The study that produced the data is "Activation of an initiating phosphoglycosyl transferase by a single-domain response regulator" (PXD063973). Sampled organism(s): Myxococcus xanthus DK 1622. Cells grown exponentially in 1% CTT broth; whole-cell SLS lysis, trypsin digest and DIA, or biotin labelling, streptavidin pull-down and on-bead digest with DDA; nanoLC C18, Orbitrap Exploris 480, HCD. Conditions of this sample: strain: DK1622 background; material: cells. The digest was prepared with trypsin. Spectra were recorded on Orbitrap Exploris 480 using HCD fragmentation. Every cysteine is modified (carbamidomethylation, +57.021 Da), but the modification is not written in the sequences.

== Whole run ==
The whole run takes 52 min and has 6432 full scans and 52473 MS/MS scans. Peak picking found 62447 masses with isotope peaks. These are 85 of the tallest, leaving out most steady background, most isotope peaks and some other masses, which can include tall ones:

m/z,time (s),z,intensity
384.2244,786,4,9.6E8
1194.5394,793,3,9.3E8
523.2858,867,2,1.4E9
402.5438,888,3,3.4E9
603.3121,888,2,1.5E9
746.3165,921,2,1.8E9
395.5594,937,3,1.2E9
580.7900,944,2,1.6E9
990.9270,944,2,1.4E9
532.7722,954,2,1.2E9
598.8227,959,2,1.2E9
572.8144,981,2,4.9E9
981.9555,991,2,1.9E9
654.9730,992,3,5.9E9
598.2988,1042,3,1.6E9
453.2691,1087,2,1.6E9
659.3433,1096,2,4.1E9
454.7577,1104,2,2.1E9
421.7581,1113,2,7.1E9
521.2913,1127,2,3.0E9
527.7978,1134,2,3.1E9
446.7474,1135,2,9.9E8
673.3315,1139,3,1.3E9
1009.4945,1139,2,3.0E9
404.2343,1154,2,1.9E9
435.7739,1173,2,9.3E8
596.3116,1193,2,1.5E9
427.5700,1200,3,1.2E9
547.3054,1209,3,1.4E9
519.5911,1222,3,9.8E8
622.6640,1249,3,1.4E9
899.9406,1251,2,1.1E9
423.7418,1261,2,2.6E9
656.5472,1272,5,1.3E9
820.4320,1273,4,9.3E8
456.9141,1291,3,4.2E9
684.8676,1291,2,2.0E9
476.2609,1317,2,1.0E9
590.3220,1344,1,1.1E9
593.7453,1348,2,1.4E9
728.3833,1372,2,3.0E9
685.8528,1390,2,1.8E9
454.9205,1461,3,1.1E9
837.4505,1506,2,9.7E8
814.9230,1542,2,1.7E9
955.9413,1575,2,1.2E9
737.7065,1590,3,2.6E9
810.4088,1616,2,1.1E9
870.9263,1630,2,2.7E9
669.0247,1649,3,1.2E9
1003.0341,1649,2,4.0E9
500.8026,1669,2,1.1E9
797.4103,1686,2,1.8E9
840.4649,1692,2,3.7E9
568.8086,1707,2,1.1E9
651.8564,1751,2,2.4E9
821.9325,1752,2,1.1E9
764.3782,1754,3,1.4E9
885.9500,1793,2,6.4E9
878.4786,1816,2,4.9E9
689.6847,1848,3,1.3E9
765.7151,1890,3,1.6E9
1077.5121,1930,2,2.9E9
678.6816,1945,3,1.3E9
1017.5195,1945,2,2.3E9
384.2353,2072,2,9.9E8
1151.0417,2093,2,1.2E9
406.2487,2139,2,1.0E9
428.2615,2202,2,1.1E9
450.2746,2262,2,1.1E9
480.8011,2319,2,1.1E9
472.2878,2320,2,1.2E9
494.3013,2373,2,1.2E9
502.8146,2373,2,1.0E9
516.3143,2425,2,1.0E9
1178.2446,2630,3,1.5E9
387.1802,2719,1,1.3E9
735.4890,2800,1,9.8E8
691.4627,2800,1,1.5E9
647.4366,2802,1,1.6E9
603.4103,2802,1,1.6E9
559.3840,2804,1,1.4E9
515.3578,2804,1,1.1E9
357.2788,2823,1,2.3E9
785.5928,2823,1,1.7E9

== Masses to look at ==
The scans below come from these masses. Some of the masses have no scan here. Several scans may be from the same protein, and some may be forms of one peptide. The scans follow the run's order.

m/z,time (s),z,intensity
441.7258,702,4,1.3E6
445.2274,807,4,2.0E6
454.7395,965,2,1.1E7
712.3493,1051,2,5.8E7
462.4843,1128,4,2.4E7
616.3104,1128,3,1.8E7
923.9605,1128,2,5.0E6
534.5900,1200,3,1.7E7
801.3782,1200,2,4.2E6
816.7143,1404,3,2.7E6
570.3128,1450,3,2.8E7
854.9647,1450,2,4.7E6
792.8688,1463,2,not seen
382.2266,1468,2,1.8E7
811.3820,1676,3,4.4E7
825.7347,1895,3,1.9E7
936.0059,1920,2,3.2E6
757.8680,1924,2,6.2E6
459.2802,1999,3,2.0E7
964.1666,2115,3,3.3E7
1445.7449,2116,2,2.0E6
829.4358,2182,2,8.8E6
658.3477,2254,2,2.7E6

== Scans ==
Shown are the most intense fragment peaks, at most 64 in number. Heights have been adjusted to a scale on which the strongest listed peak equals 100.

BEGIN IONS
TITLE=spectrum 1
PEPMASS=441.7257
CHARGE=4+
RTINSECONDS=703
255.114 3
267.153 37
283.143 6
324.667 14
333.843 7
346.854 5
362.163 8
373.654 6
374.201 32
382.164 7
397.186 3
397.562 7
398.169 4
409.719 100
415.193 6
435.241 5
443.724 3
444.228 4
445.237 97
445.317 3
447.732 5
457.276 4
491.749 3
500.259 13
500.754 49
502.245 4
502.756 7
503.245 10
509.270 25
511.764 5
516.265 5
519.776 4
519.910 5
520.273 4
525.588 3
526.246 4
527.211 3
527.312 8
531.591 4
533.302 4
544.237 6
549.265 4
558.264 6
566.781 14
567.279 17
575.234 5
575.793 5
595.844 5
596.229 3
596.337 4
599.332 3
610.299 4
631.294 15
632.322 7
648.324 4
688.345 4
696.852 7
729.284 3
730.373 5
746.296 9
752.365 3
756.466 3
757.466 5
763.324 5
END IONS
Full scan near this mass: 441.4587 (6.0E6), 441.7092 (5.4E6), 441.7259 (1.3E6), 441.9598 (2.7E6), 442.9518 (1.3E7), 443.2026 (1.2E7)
Identified fragments: 500.26 y4, 599.33 y5, 447.73 y8²⁺, 511.76 y9²⁺, 575.79 y10²⁺, 632.32 y11²⁺, 696.85 y12²⁺, 502.76 y9-H2O²⁺, 503.25 y9-NH3²⁺, 566.78 y10-H2O²⁺, 567.28 y10-NH3²⁺, 688.35 y12-NH3²⁺, 752.37 y13-NH3²⁺
First choice: ATAQEIQQASHVTHSR
Conf.: 0.90
Lower-ranked matches: none in contention
Source protein: Methyl-accepting chemotaxis protein (MXAN_6938, Q1CX21)
Probably co-isolated: GNKDESDQAAVDAMRR (4+), giving 415.19 b4, 533.30 y4, 544.24 b5, 648.32 y5, 746.30 b7

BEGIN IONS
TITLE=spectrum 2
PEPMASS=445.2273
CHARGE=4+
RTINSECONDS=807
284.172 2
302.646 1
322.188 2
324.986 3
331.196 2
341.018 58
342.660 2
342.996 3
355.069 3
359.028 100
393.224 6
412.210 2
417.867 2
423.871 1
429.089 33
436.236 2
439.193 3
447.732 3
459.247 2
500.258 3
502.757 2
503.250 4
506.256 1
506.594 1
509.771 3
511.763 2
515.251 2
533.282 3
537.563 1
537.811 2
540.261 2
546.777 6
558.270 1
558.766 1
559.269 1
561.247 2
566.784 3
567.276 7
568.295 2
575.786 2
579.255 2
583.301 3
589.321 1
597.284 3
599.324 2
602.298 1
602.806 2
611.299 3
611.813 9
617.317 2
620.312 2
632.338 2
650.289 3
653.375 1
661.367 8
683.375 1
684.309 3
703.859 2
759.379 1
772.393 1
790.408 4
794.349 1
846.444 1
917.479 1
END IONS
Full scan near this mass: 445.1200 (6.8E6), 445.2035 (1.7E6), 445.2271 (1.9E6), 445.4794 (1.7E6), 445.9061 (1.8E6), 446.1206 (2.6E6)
Identified fragments: 500.26 y4, 599.32 y5, 412.21 y7²⁺, 447.73 y8²⁺, 511.76 y9²⁺, 575.79 y10²⁺, 632.34 y11²⁺, 703.86 y12²⁺, 515.25 b5, 506.26 b14³⁺, 502.76 y9-H2O²⁺, 503.25 y9-NH3²⁺, 566.78 y10-H2O²⁺, 567.28 y10-NH3²⁺, 759.38 y13-NH3²⁺, 611.30 b6-NH3, 506.59 b14³⁺ 13C
First choice: ATAQE(me)IQQASHVTHSR
Conf.: 0.40
Lower-ranked matches: none in contention
Source protein: Methyl-accepting chemotaxis protein (MXAN_6938, Q1CX21), if the peptide is right

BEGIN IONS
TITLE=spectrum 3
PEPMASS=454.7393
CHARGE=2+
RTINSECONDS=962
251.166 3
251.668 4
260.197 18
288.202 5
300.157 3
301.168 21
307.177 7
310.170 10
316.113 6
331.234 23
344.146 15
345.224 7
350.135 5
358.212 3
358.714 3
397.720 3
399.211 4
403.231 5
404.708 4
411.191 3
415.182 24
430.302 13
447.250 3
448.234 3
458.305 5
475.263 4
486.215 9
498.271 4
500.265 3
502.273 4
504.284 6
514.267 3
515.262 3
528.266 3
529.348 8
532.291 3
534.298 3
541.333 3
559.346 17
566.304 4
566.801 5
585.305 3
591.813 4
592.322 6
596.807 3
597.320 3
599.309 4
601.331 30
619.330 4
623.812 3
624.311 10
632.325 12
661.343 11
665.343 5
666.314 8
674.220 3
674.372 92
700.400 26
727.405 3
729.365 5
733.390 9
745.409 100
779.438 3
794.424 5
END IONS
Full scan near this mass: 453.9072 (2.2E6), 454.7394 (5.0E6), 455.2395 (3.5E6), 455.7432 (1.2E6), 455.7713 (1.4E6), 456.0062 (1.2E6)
Identified fragments: 260.20 y2, 331.23 y3, 430.30 y4, 559.35 y5, 674.37 y6, 745.41 y7, 350.14 b3, 541.33 y5-H2O, 727.41 y7-H2O, 300.16 EVA internal, 316.11 ADE internal, 344.15 DEV internal, 415.18 ADEV internal
First choice: YADEVALK
Conf.: 0.99
Lower-ranked matches: none in contention
Source protein: DUF3445 domain-containing protein (MXAN_7111, Q1CWJ9)

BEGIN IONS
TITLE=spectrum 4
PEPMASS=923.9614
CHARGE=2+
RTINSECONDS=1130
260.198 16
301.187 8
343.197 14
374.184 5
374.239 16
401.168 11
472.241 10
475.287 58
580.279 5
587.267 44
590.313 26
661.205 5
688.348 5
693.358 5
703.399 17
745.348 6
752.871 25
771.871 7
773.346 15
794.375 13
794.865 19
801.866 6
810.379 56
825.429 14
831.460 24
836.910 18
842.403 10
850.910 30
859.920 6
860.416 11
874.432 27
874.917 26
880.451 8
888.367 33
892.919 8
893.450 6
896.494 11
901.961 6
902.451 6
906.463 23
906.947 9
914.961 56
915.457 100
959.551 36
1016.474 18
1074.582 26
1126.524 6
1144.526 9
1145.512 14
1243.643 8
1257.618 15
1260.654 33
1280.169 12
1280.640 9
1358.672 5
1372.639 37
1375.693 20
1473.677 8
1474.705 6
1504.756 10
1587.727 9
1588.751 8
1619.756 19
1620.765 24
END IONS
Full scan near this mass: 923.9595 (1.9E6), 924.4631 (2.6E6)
Identified fragments: 260.20 y2, 374.24 y3, 475.29 y4, 590.31 y5, 703.40 y6, 831.46 y7, 959.55 y8, 1074.58 y9, 1260.65 y10, 1375.69 y11, 688.35 y11²⁺, 752.87 y12²⁺, 1619.76 y13, 810.38 y13²⁺, 874.43 y14²⁺, 343.20 b3, 472.24 b4, 587.27 b5, 773.35 b6, 888.37 b7, 1016.47 b8, 1144.53 b9, 1257.62 b10, 1372.64 b11, 1473.68 b12, 1587.73 b13, 794.38 b13²⁺, 850.91 b14²⁺, 1243.64 y10-NH3, 1358.67 y11-NH3, 801.87 y13-NH3²⁺, 1126.52 b9-H2O, 842.40 b14-NH3²⁺, 745.35 a6, 914.96 parent-H2O²⁺, 915.46 parent-NH3²⁺, 1620.77 y13 13C
First choice: VKDEDWDKQLDTNLK
Conf.: 0.99
Lower-ranked matches: none in contention
Source protein: 3-oxoacyl-[acyl-carrier-protein] reductase (fabG, Q1D341)

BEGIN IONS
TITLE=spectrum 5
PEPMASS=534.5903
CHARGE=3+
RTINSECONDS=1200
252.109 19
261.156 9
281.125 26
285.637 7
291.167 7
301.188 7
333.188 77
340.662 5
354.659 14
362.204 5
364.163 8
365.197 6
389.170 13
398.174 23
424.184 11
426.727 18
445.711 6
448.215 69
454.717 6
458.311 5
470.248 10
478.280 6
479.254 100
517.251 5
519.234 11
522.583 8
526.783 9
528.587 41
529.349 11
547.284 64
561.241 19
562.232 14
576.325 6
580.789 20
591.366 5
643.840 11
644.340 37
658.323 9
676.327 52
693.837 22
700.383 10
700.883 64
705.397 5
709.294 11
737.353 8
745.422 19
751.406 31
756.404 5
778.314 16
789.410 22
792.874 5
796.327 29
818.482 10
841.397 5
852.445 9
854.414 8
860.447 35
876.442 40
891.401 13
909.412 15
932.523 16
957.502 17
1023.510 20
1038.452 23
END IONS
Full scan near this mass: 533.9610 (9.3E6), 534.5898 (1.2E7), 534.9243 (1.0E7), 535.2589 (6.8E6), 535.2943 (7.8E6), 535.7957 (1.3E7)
Identified fragments: 333.19 y3, 448.22 y4, 547.28 y5, 676.33 y6, 789.41 y7, 876.44 y8, 1023.51 y9, 580.79 y10²⁺, 693.84 y12²⁺, 737.35 y13²⁺, 658.32 y6-H2O, 424.18 b4-H2O, 561.24 b5-H2O, 562.23 b5-NH3, 281.13 b5-H2O²⁺, 709.29 b6-NH3, 354.66 b6-H2O²⁺, 796.33 b7-NH3, 398.17 b7-H2O²⁺, 909.41 b8-NH3, 454.72 b8-H2O²⁺, 1038.45 b9-NH3, 519.23 b9-H2O²⁺, 528.59 parent-H2O³⁺, 364.16 PEH internal
First choice: QSPEHFSLEVDGTR
Conf.: 0.99
Lower-ranked matches: none in contention
Source protein: DUF3445 domain-containing protein (MXAN_7111, Q1CWJ9)
Probably co-isolated: HNLLLSMNK (2+), giving 252.11 b2, 261.16 y2, 478.28 b4, 591.37 b5, 705.40 y6, 818.48 y7, 932.52 y8

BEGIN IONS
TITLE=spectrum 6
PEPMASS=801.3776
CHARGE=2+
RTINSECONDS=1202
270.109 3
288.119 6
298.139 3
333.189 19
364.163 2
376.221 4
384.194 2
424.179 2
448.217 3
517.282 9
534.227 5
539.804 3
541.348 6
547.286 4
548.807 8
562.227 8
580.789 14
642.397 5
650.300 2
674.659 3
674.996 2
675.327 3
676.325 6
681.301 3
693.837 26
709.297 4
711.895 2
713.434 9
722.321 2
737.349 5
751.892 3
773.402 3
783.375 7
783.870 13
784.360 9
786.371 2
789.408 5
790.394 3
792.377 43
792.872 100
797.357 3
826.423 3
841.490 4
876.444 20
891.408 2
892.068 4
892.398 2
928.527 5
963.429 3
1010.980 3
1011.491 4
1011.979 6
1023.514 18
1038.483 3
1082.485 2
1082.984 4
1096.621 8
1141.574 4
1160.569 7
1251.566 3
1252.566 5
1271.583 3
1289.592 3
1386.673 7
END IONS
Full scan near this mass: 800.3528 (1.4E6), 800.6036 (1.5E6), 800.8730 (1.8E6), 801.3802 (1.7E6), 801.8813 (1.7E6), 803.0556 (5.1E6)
Same neutral mass as scan 5, at another charge and at about the same time. Shared peaks include that scan's y5, y6, y7, y8, y9, y10²⁺, y12²⁺ and y13²⁺.
Identified fragments: 333.19 y3, 448.22 y4, 547.29 y5, 676.33 y6, 789.41 y7, 876.44 y8, 1023.51 y9, 1160.57 y10, 580.79 y10²⁺, 1386.67 y12, 693.84 y12²⁺, 737.35 y13²⁺, 424.18 b4-H2O, 562.23 b5-NH3, 709.30 b6-NH3, 1251.57 b11-H2O, 1252.57 b11-NH3, 792.38 parent-H2O²⁺, 792.87 parent-NH3²⁺, 364.16 PEH internal
First choice: QSPEHFSLEVDGTR
Conf.: 0.99
Lower-ranked matches: none in contention
Source protein: DUF3445 domain-containing protein (MXAN_7111, Q1CWJ9)

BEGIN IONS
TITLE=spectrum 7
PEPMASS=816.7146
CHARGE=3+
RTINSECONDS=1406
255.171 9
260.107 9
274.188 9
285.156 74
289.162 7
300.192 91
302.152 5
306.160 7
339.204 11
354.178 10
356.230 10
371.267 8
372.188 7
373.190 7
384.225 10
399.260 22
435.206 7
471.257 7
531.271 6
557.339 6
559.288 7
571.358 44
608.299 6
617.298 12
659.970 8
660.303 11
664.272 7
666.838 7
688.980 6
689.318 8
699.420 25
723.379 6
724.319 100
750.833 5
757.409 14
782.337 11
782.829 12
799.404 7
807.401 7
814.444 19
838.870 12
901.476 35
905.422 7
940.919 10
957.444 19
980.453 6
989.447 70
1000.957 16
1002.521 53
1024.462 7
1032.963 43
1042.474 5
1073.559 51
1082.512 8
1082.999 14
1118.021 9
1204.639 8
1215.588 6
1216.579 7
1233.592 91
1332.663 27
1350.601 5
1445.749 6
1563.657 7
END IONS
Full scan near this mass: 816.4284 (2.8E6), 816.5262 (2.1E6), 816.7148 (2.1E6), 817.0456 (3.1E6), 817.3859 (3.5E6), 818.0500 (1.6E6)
Identified fragments: 306.16 y2, 435.21 y3, 664.27 y5, 905.42 y7, 1042.47 y8, 1563.66 y13, 782.34 y13²⁺, 838.87 y14²⁺, 940.92 y16²⁺, 989.45 y17²⁺, 1032.96 y18²⁺, 1082.51 y19²⁺, 1118.02 y20²⁺, 285.16 b3, 384.23 b4, 471.26 b5, 1024.46 y8-H2O, 957.44 y17-CH4SO²⁺, 980.45 y17-H2O²⁺, 1000.96 y18-CH4SO²⁺, 608.30 b7-NH3, 356.23 a4, 302.15 PGF internal, 372.19 NAVS internal
First choice: VNAVSPGFIGTDM(ox)THQINDEMR
Conf.: 0.99
Lower-ranked matches: none in contention
Source protein: 3-oxoacyl-[acyl-carrier-protein] reductase (fabG, Q1D341)
Probably co-isolated: SVLVCATSDQPSLVR (2+), giving 274.19 y2, 300.19 b3, 399.26 b4, 559.29 b5, 571.36 y5, 699.42 y6, 814.44 y7, 901.48 y8, 1002.52 y9, 1073.56 y10, 1233.59 y11, 1332.66 y12, 1445.75 y13

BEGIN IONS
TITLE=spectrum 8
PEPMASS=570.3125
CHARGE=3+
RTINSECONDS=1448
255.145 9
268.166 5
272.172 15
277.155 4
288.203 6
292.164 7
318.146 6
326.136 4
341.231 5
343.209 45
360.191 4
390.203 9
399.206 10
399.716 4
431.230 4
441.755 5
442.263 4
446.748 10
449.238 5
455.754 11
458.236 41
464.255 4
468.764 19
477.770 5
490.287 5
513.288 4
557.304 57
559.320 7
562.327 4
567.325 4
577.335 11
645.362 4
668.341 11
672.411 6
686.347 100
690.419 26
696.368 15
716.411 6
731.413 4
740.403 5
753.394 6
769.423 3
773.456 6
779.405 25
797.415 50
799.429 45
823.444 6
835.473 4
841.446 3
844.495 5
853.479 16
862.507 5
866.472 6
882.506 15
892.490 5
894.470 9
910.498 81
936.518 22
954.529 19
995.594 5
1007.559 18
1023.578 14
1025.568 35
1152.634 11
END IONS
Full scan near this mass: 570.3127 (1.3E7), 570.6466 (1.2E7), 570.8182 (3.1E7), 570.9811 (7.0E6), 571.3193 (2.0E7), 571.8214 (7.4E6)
Identified fragments: 272.17 y2, 343.21 y3, 458.24 y4, 557.30 y5, 686.35 y6, 799.43 y7, 341.23 b3, 567.33 b5, 696.37 b6, 797.42 b7, 910.50 b8, 455.75 b8²⁺, 1023.58 b9, 1152.63 b10, 255.15 y2-NH3, 668.34 y6-H2O, 779.41 b7-H2O, 390.20 b7-H2O²⁺, 892.49 b8-H2O, 446.75 b8-H2O²⁺, 769.42 a7, 882.51 a8, 995.59 a9
First choice: ALRPEETLIEVDAPR
Conf.: 0.99
Lower-ranked matches: none in contention
Source protein: DUF3445 domain-containing protein (MXAN_7111, Q1CWJ9)

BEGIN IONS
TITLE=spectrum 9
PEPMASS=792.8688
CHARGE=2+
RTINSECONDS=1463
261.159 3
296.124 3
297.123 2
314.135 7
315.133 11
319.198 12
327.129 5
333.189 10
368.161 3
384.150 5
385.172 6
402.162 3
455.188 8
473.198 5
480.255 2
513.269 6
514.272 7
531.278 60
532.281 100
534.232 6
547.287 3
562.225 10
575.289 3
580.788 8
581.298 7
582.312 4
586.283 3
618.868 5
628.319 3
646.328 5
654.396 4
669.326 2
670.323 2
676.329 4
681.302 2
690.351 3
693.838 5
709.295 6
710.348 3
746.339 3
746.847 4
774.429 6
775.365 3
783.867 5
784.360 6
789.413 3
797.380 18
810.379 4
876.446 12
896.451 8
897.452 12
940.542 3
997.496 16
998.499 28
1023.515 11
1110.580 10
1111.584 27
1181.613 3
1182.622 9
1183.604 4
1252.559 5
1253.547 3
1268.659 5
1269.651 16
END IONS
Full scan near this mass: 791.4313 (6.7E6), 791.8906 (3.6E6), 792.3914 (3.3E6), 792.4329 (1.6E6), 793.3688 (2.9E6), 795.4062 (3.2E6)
Against scan 6, this peptide measures about 17.02 Da lighter. Recurring here: that scan's y3, y5, y6, y7, y8, y9, y10²⁺ and y12²⁺.
Identified fragments: 333.19 y3, 547.29 y5, 676.33 y6, 789.41 y7, 876.45 y8, 1023.52 y9, 580.79 y10²⁺, 693.84 y12²⁺, 296.12 b3, 562.23 b5, 709.30 b6, 1252.56 b11, 534.23 a5, 681.30 a6, 783.87 parent-H2O²⁺, 784.36 parent-NH3²⁺
First choice: (pyro)-QSPEHFSLEVDGTR
Conf.: 0.99
Lower-ranked matches: none in contention
Source protein: DUF3445 domain-containing protein (MXAN_7111, Q1CWJ9)
Probably co-isolated: DAQSALTVSETTFGR (2+), giving 315.13 b3, 402.16 b4, 473.20 b5, 480.26 y4, 586.28 b6, 710.35 y6, 797.38 y7, 896.45 y8, 997.50 y9, 1110.58 y10, 1181.61 y11, 1268.66 y12

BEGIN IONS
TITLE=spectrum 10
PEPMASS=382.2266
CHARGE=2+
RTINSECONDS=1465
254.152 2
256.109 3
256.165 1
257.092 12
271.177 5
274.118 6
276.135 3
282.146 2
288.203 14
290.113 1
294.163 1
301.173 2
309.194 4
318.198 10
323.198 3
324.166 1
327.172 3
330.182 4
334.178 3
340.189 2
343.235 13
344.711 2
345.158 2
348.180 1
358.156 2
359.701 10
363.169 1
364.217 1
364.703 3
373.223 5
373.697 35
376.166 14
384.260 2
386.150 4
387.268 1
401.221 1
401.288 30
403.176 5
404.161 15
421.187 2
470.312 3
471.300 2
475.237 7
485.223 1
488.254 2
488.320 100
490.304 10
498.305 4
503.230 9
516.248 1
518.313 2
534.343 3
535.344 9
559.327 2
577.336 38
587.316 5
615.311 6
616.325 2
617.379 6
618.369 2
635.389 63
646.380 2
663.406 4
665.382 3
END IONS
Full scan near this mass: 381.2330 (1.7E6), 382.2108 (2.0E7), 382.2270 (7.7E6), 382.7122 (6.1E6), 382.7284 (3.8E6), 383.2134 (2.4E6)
Identified fragments: 288.20 y2, 401.29 y3, 488.32 y4, 635.39 y5, 318.20 y5²⁺, 276.14 b3, 363.17 b4, 271.18 y2-NH3, 384.26 y3-NH3, 470.31 y4-H2O, 617.38 y5-H2O, 309.19 y5-H2O²⁺, 344.71 y6-H2O²⁺, 345.16 b4-H2O, 373.22 parent-H2O²⁺
First choice: GAFSLIR
Conf.: 0.98
Lower-ranked matches: none in contention
Source protein: 3-oxoacyl-[acyl-carrier-protein] reductase (fabG, Q1D341)

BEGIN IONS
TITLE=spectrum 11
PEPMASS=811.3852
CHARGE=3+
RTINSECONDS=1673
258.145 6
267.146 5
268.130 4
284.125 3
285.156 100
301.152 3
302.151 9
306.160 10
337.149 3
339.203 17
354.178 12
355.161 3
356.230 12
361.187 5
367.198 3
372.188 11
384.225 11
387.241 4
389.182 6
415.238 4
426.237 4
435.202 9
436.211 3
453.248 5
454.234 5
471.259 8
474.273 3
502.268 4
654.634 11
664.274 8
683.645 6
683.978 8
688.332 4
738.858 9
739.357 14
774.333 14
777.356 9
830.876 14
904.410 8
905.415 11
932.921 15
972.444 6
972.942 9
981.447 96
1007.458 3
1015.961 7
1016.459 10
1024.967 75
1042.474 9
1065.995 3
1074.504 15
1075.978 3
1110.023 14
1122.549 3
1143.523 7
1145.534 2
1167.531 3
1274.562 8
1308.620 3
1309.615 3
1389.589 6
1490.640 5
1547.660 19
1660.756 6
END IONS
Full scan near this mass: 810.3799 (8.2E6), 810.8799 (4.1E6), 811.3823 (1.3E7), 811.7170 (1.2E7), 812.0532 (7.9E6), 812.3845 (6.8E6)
Against scan 7, this peptide measures about 15.99 Da lighter. Recurring here: scan 7's b3, b4, b5, y2, y3, y5, y7 and y8. Moved by the same mass, divided by the ion's charge: scan 7's y13 to 1547.66, y13²⁺ to 774.33, y14²⁺ to 830.88, y16²⁺ to 932.92, y17²⁺ to 981.45.
Identified fragments: 306.16 y2, 435.20 y3, 664.27 y5, 777.36 y6, 389.18 y6²⁺, 905.42 y7, 1042.47 y8, 1143.52 y9, 1274.56 y10, 1389.59 y11, 1490.64 y12, 1547.66 y13, 774.33 y13²⁺, 1660.76 y14, 830.88 y14²⁺, 904.41 y15²⁺, 932.92 y16²⁺, 981.45 y17²⁺, 1024.97 y18²⁺, 1074.50 y19²⁺, 1110.02 y20²⁺, 285.16 b3, 384.23 b4, 471.26 b5, 972.44 y17-H2O²⁺, 972.94 y17-NH3²⁺, 1015.96 y18-H2O²⁺, 1016.46 y18-NH3²⁺, 267.15 b3-H2O, 268.13 b3-NH3, 367.20 b4-NH3, 453.25 b5-H2O, 454.23 b5-NH3, 356.23 a4, 258.15 AVS internal, 302.15 PGF internal, 372.19 NAVS internal
First choice: VNAVSPGFIGTDMTHQINDEMR
Conf.: 0.99
Lower-ranked matches: none in contention
Source protein: 3-oxoacyl-[acyl-carrier-protein] reductase (fabG, Q1D341)

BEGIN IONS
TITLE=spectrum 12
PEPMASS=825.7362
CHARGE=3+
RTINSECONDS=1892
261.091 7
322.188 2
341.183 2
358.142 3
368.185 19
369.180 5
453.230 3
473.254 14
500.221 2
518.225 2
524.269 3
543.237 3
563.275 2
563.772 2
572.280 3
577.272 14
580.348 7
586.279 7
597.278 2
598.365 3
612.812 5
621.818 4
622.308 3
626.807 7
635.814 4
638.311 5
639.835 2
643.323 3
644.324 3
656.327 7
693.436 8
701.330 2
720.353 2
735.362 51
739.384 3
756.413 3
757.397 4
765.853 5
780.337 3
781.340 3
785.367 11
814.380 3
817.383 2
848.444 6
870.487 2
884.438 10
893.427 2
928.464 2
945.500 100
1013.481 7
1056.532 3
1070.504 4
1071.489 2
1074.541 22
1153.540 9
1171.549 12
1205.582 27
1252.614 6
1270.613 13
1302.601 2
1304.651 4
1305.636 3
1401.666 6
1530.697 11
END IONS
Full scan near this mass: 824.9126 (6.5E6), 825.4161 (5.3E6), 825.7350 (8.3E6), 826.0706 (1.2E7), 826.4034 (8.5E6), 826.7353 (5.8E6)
Identified fragments: 322.19 y2, 453.23 y3, 524.27 y4, 638.31 y5, 735.36 y6, 368.19 y6²⁺, 848.44 y7, 945.50 y8, 473.25 y8²⁺, 1074.54 y9, 1205.58 y10, 1304.65 y11, 341.18 b3, 543.24 b5, 656.33 b6, 785.37 b7, 884.44 b8, 1013.48 b9, 1070.50 b10, 1171.55 b11, 586.28 b11²⁺, 1270.61 b12, 635.81 b12²⁺, 1401.67 b13, 701.33 b13²⁺, 1530.70 b14, 765.85 b14²⁺, 814.38 b15²⁺, 928.46 y8-NH3, 1056.53 y9-H2O, 1153.54 b11-H2O, 577.27 b11-H2O²⁺, 1252.61 b12-H2O, 626.81 b12-H2O²⁺, 261.09 ME internal, 358.14 MEP internal
First choice: PKDDSIEVEGTVMEPLPNAMFR
Conf.: 0.99
Lower-ranked matches: none in contention
Source protein: Translation initiation factor IF-1 (infA, Q1D753)

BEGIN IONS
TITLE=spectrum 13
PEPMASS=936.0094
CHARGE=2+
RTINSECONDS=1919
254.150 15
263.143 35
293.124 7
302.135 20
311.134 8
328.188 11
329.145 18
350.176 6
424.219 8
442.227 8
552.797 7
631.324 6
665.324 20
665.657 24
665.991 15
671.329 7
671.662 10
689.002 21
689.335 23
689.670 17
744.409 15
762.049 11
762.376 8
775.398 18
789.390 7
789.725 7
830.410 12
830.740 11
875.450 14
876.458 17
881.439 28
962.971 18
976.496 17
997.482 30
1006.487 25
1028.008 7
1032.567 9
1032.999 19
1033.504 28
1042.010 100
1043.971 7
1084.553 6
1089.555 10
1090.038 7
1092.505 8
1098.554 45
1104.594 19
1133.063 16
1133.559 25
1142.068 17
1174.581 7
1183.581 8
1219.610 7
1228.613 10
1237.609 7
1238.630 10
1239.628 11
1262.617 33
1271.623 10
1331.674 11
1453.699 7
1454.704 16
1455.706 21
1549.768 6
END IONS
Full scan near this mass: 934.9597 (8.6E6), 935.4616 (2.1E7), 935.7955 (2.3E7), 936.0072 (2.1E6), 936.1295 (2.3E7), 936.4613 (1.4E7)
Identified fragments: 876.46 y8, 1032.57 y10, 1331.67 y13, 328.19 b3, 689.34 y6-NH3
First choice: LDVLVNNAGVAVDGLVM(ox)R
Conf.: 0.60
Lower-ranked matches: none in contention
Source protein: 3-oxoacyl-[acyl-carrier-protein] reductase (fabG, Q1D341), if the peptide is right

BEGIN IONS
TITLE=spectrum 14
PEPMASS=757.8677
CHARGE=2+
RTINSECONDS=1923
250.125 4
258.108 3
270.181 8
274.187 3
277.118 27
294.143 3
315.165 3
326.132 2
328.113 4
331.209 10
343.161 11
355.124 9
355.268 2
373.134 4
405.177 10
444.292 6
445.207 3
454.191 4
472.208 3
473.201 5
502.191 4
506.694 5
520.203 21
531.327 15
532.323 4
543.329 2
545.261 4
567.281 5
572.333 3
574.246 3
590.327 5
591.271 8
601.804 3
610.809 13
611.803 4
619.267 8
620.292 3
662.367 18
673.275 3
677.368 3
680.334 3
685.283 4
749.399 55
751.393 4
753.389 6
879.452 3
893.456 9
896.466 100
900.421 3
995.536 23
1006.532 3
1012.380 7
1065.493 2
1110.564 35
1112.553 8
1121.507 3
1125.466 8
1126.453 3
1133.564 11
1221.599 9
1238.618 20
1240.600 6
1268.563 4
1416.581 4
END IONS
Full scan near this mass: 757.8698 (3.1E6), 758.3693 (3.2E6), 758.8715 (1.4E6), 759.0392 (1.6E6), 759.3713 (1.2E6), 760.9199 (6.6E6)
Identified fragments: 274.19 y2, 331.21 y3, 444.29 y4, 531.33 y5, 662.37 y6, 749.40 y7, 896.47 y8, 995.54 y9, 1110.56 y10, 1238.62 y11, 277.12 b2, 405.18 b3, 520.20 b4, 619.27 b5, 1221.60 y11-NH3, 610.81 y11-H2O²⁺, 502.19 b4-H2O, 258.11 EQ internal, 270.18 LGV internal, 343.16 QDV internal, 355.12 EQD-H2O internal, 373.13 EQD internal
First choice: FEQDVFSMSLGVR
Conf.: 0.99
Lower-ranked matches: none in contention
Source protein: DUF3445 domain-containing protein (MXAN_7111, Q1CWJ9)

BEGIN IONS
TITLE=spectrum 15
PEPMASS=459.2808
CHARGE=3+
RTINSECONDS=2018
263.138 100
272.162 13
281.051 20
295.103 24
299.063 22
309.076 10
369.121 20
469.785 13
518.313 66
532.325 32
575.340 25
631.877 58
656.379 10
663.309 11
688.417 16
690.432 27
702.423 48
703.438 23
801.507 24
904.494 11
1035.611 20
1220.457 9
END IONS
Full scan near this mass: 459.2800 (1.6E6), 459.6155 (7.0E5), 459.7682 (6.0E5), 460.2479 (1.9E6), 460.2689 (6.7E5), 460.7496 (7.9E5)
Identified fragments: 469.79 y8²⁺, 1035.61 y9, 518.31 y9²⁺, 631.88 y12²⁺, 575.34 b6, 688.42 b7, 801.51 b8
First choice: LGGLPHILTDVLK
Conf.: 0.99
Lower-ranked matches: none in contention
Source protein: NADH-quinone oxidoreductase subunit H (nuoH, Q1D8S9)

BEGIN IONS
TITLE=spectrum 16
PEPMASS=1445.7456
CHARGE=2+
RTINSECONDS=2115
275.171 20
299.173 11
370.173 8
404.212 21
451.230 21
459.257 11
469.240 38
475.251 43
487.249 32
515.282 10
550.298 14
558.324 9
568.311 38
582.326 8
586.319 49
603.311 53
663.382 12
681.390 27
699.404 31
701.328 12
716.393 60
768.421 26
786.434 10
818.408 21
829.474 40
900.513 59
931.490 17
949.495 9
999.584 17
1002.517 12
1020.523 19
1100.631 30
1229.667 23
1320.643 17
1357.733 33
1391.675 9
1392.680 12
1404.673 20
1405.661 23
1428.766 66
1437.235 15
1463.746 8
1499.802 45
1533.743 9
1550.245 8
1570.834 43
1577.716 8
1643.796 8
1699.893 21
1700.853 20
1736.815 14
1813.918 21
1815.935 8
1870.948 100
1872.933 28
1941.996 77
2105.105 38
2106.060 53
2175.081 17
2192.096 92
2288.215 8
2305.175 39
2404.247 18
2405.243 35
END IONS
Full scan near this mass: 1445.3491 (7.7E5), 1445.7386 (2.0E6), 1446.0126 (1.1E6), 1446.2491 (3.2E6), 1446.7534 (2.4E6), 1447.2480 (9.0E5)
Identified fragments: 275.17 y3, 404.21 y4, 475.25 y5, 603.31 y6, 716.39 y7, 829.47 y8, 900.51 y9, 999.58 y10, 1100.63 y11, 1229.67 y12, 1357.73 y13, 1428.77 y14, 1499.80 y15, 1570.83 y16, 1699.89 y17, 1813.92 y18, 1870.95 y19, 1942.00 y20, 2192.10 y22, 2305.18 y23, 2404.25 y24, 487.25 b6, 586.32 b7, 699.40 b8, 786.43 b9, 949.50 b10, 1020.52 b11, 1320.64 b14, 1391.68 b15, 1533.74 b17, 2175.08 b23, 2288.22 b24, 370.17 b5-H2O, 469.24 b6-H2O, 568.31 b7-H2O, 681.39 b8-H2O, 768.42 b9-H2O, 931.49 b10-H2O, 1002.52 b11-H2O, 1643.80 b18-H2O, 459.26 a6, 558.32 a7, 1437.24 parent-NH3²⁺, 1392.68 b15 13C, 2405.24 y24 13C
First choice: AGASTVVISYAGNEAAAQETVALLQAEGAK
Conf.: 0.99
Lower-ranked matches: none in contention
Source protein: 3-oxoacyl-[acyl-carrier-protein] reductase (fabG, Q1D341)

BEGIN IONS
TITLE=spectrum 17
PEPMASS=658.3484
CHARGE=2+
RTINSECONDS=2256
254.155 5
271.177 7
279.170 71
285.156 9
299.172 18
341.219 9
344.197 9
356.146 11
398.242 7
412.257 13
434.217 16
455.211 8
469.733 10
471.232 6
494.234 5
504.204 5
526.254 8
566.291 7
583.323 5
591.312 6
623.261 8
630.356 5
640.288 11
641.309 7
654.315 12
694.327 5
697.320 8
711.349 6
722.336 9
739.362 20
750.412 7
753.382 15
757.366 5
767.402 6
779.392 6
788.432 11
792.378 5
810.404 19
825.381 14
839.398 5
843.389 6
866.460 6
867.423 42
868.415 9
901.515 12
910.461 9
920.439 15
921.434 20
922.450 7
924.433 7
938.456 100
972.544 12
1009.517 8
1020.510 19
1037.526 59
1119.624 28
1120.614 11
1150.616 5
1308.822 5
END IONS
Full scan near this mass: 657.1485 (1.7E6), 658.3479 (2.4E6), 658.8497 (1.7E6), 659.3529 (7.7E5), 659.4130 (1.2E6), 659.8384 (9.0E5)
Identified fragments: 279.17 y2, 285.16 b3, 640.29 b6, 739.36 b7, 810.40 b8, 867.42 b9, 938.46 b10, 1037.53 b11, 1150.62 b12, 623.26 b6-NH3, 722.34 b7-NH3, 792.38 b8-H2O, 920.44 b10-H2O, 921.43 b10-NH3, 1020.51 b11-NH3, 910.46 a10, 299.17 VAGA internal, 341.22 GAVL internal, 356.15 PEE internal, 455.21 PEEV internal, 526.25 PEEVA internal
First choice: LGNPEEVAGAVLF
Conf.: 0.99
Lower-ranked matches: none in contention
Source protein: 3-oxoacyl-[acyl-carrier-protein] reductase (fabG, Q1D341)

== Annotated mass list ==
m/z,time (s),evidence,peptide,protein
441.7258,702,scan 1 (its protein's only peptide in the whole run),ATAQEIQQASHVTHSR,Methyl-accepting chemotaxis protein (Q1CX21) (rests on one peptide)
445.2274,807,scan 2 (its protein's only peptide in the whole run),ATAQE(me)IQQASHVTHSR (only a guess),"Methyl-accepting chemotaxis protein (Q1CX21), if the peptide is right (rests on one peptide)"
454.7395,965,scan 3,YADEVALK,DUF3445 domain-containing protein (Q1CWJ9)
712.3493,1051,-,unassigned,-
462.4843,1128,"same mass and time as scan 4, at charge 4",VKDEDWDKQLDTNLK,fabG
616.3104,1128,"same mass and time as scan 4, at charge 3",VKDEDWDKQLDTNLK,fabG
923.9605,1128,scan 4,VKDEDWDKQLDTNLK,fabG
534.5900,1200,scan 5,QSPEHFSLEVDGTR,DUF3445 domain-containing protein (Q1CWJ9)
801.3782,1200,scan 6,QSPEHFSLEVDGTR,DUF3445 domain-containing protein (Q1CWJ9)
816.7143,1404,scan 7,VNAVSPGFIGTDM(ox)THQINDEMR,fabG
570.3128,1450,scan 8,ALRPEETLIEVDAPR,DUF3445 domain-containing protein (Q1CWJ9)
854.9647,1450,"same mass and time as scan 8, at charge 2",ALRPEETLIEVDAPR,DUF3445 domain-containing protein (Q1CWJ9)
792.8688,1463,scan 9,(pyro)-QSPEHFSLEVDGTR,DUF3445 domain-containing protein (Q1CWJ9)
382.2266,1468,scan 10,GAFSLIR,fabG
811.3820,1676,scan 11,VNAVSPGFIGTDMTHQINDEMR,fabG
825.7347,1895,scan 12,PKDDSIEVEGTVMEPLPNAMFR,infA
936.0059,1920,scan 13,LDVLVNNAGVAVDGLVM(ox)R (uncertain),"fabG, if the peptide is right"
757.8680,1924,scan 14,FEQDVFSMSLGVR,DUF3445 domain-containing protein (Q1CWJ9)
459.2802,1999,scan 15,LGGLPHILTDVLK,nuoH
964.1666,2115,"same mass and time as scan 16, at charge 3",AGASTVVISYAGNEAAAQETVALLQAEGAK,fabG
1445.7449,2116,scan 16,AGASTVVISYAGNEAAAQETVALLQAEGAK,fabG
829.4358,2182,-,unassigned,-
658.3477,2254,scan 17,LGNPEEVAGAVLF,fabG

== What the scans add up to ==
- Scans 3, 5, 6, 8, 9 and 14: 4 peptides of DUF3445 domain-containing protein (MXAN_7111, Q1CWJ9). These scans cover residues 7-42 and 78-91 of its 313 residues.
- Scans 4, 7, 10, 11, 16 and 17: 5 peptides of 3-oxoacyl-[acyl-carrier-protein] reductase (fabG, Q1D341). These scans cover residues 29-58, 104-125, 182-203 and 215-227 of its 249 residues. Scan 13 may belong here too.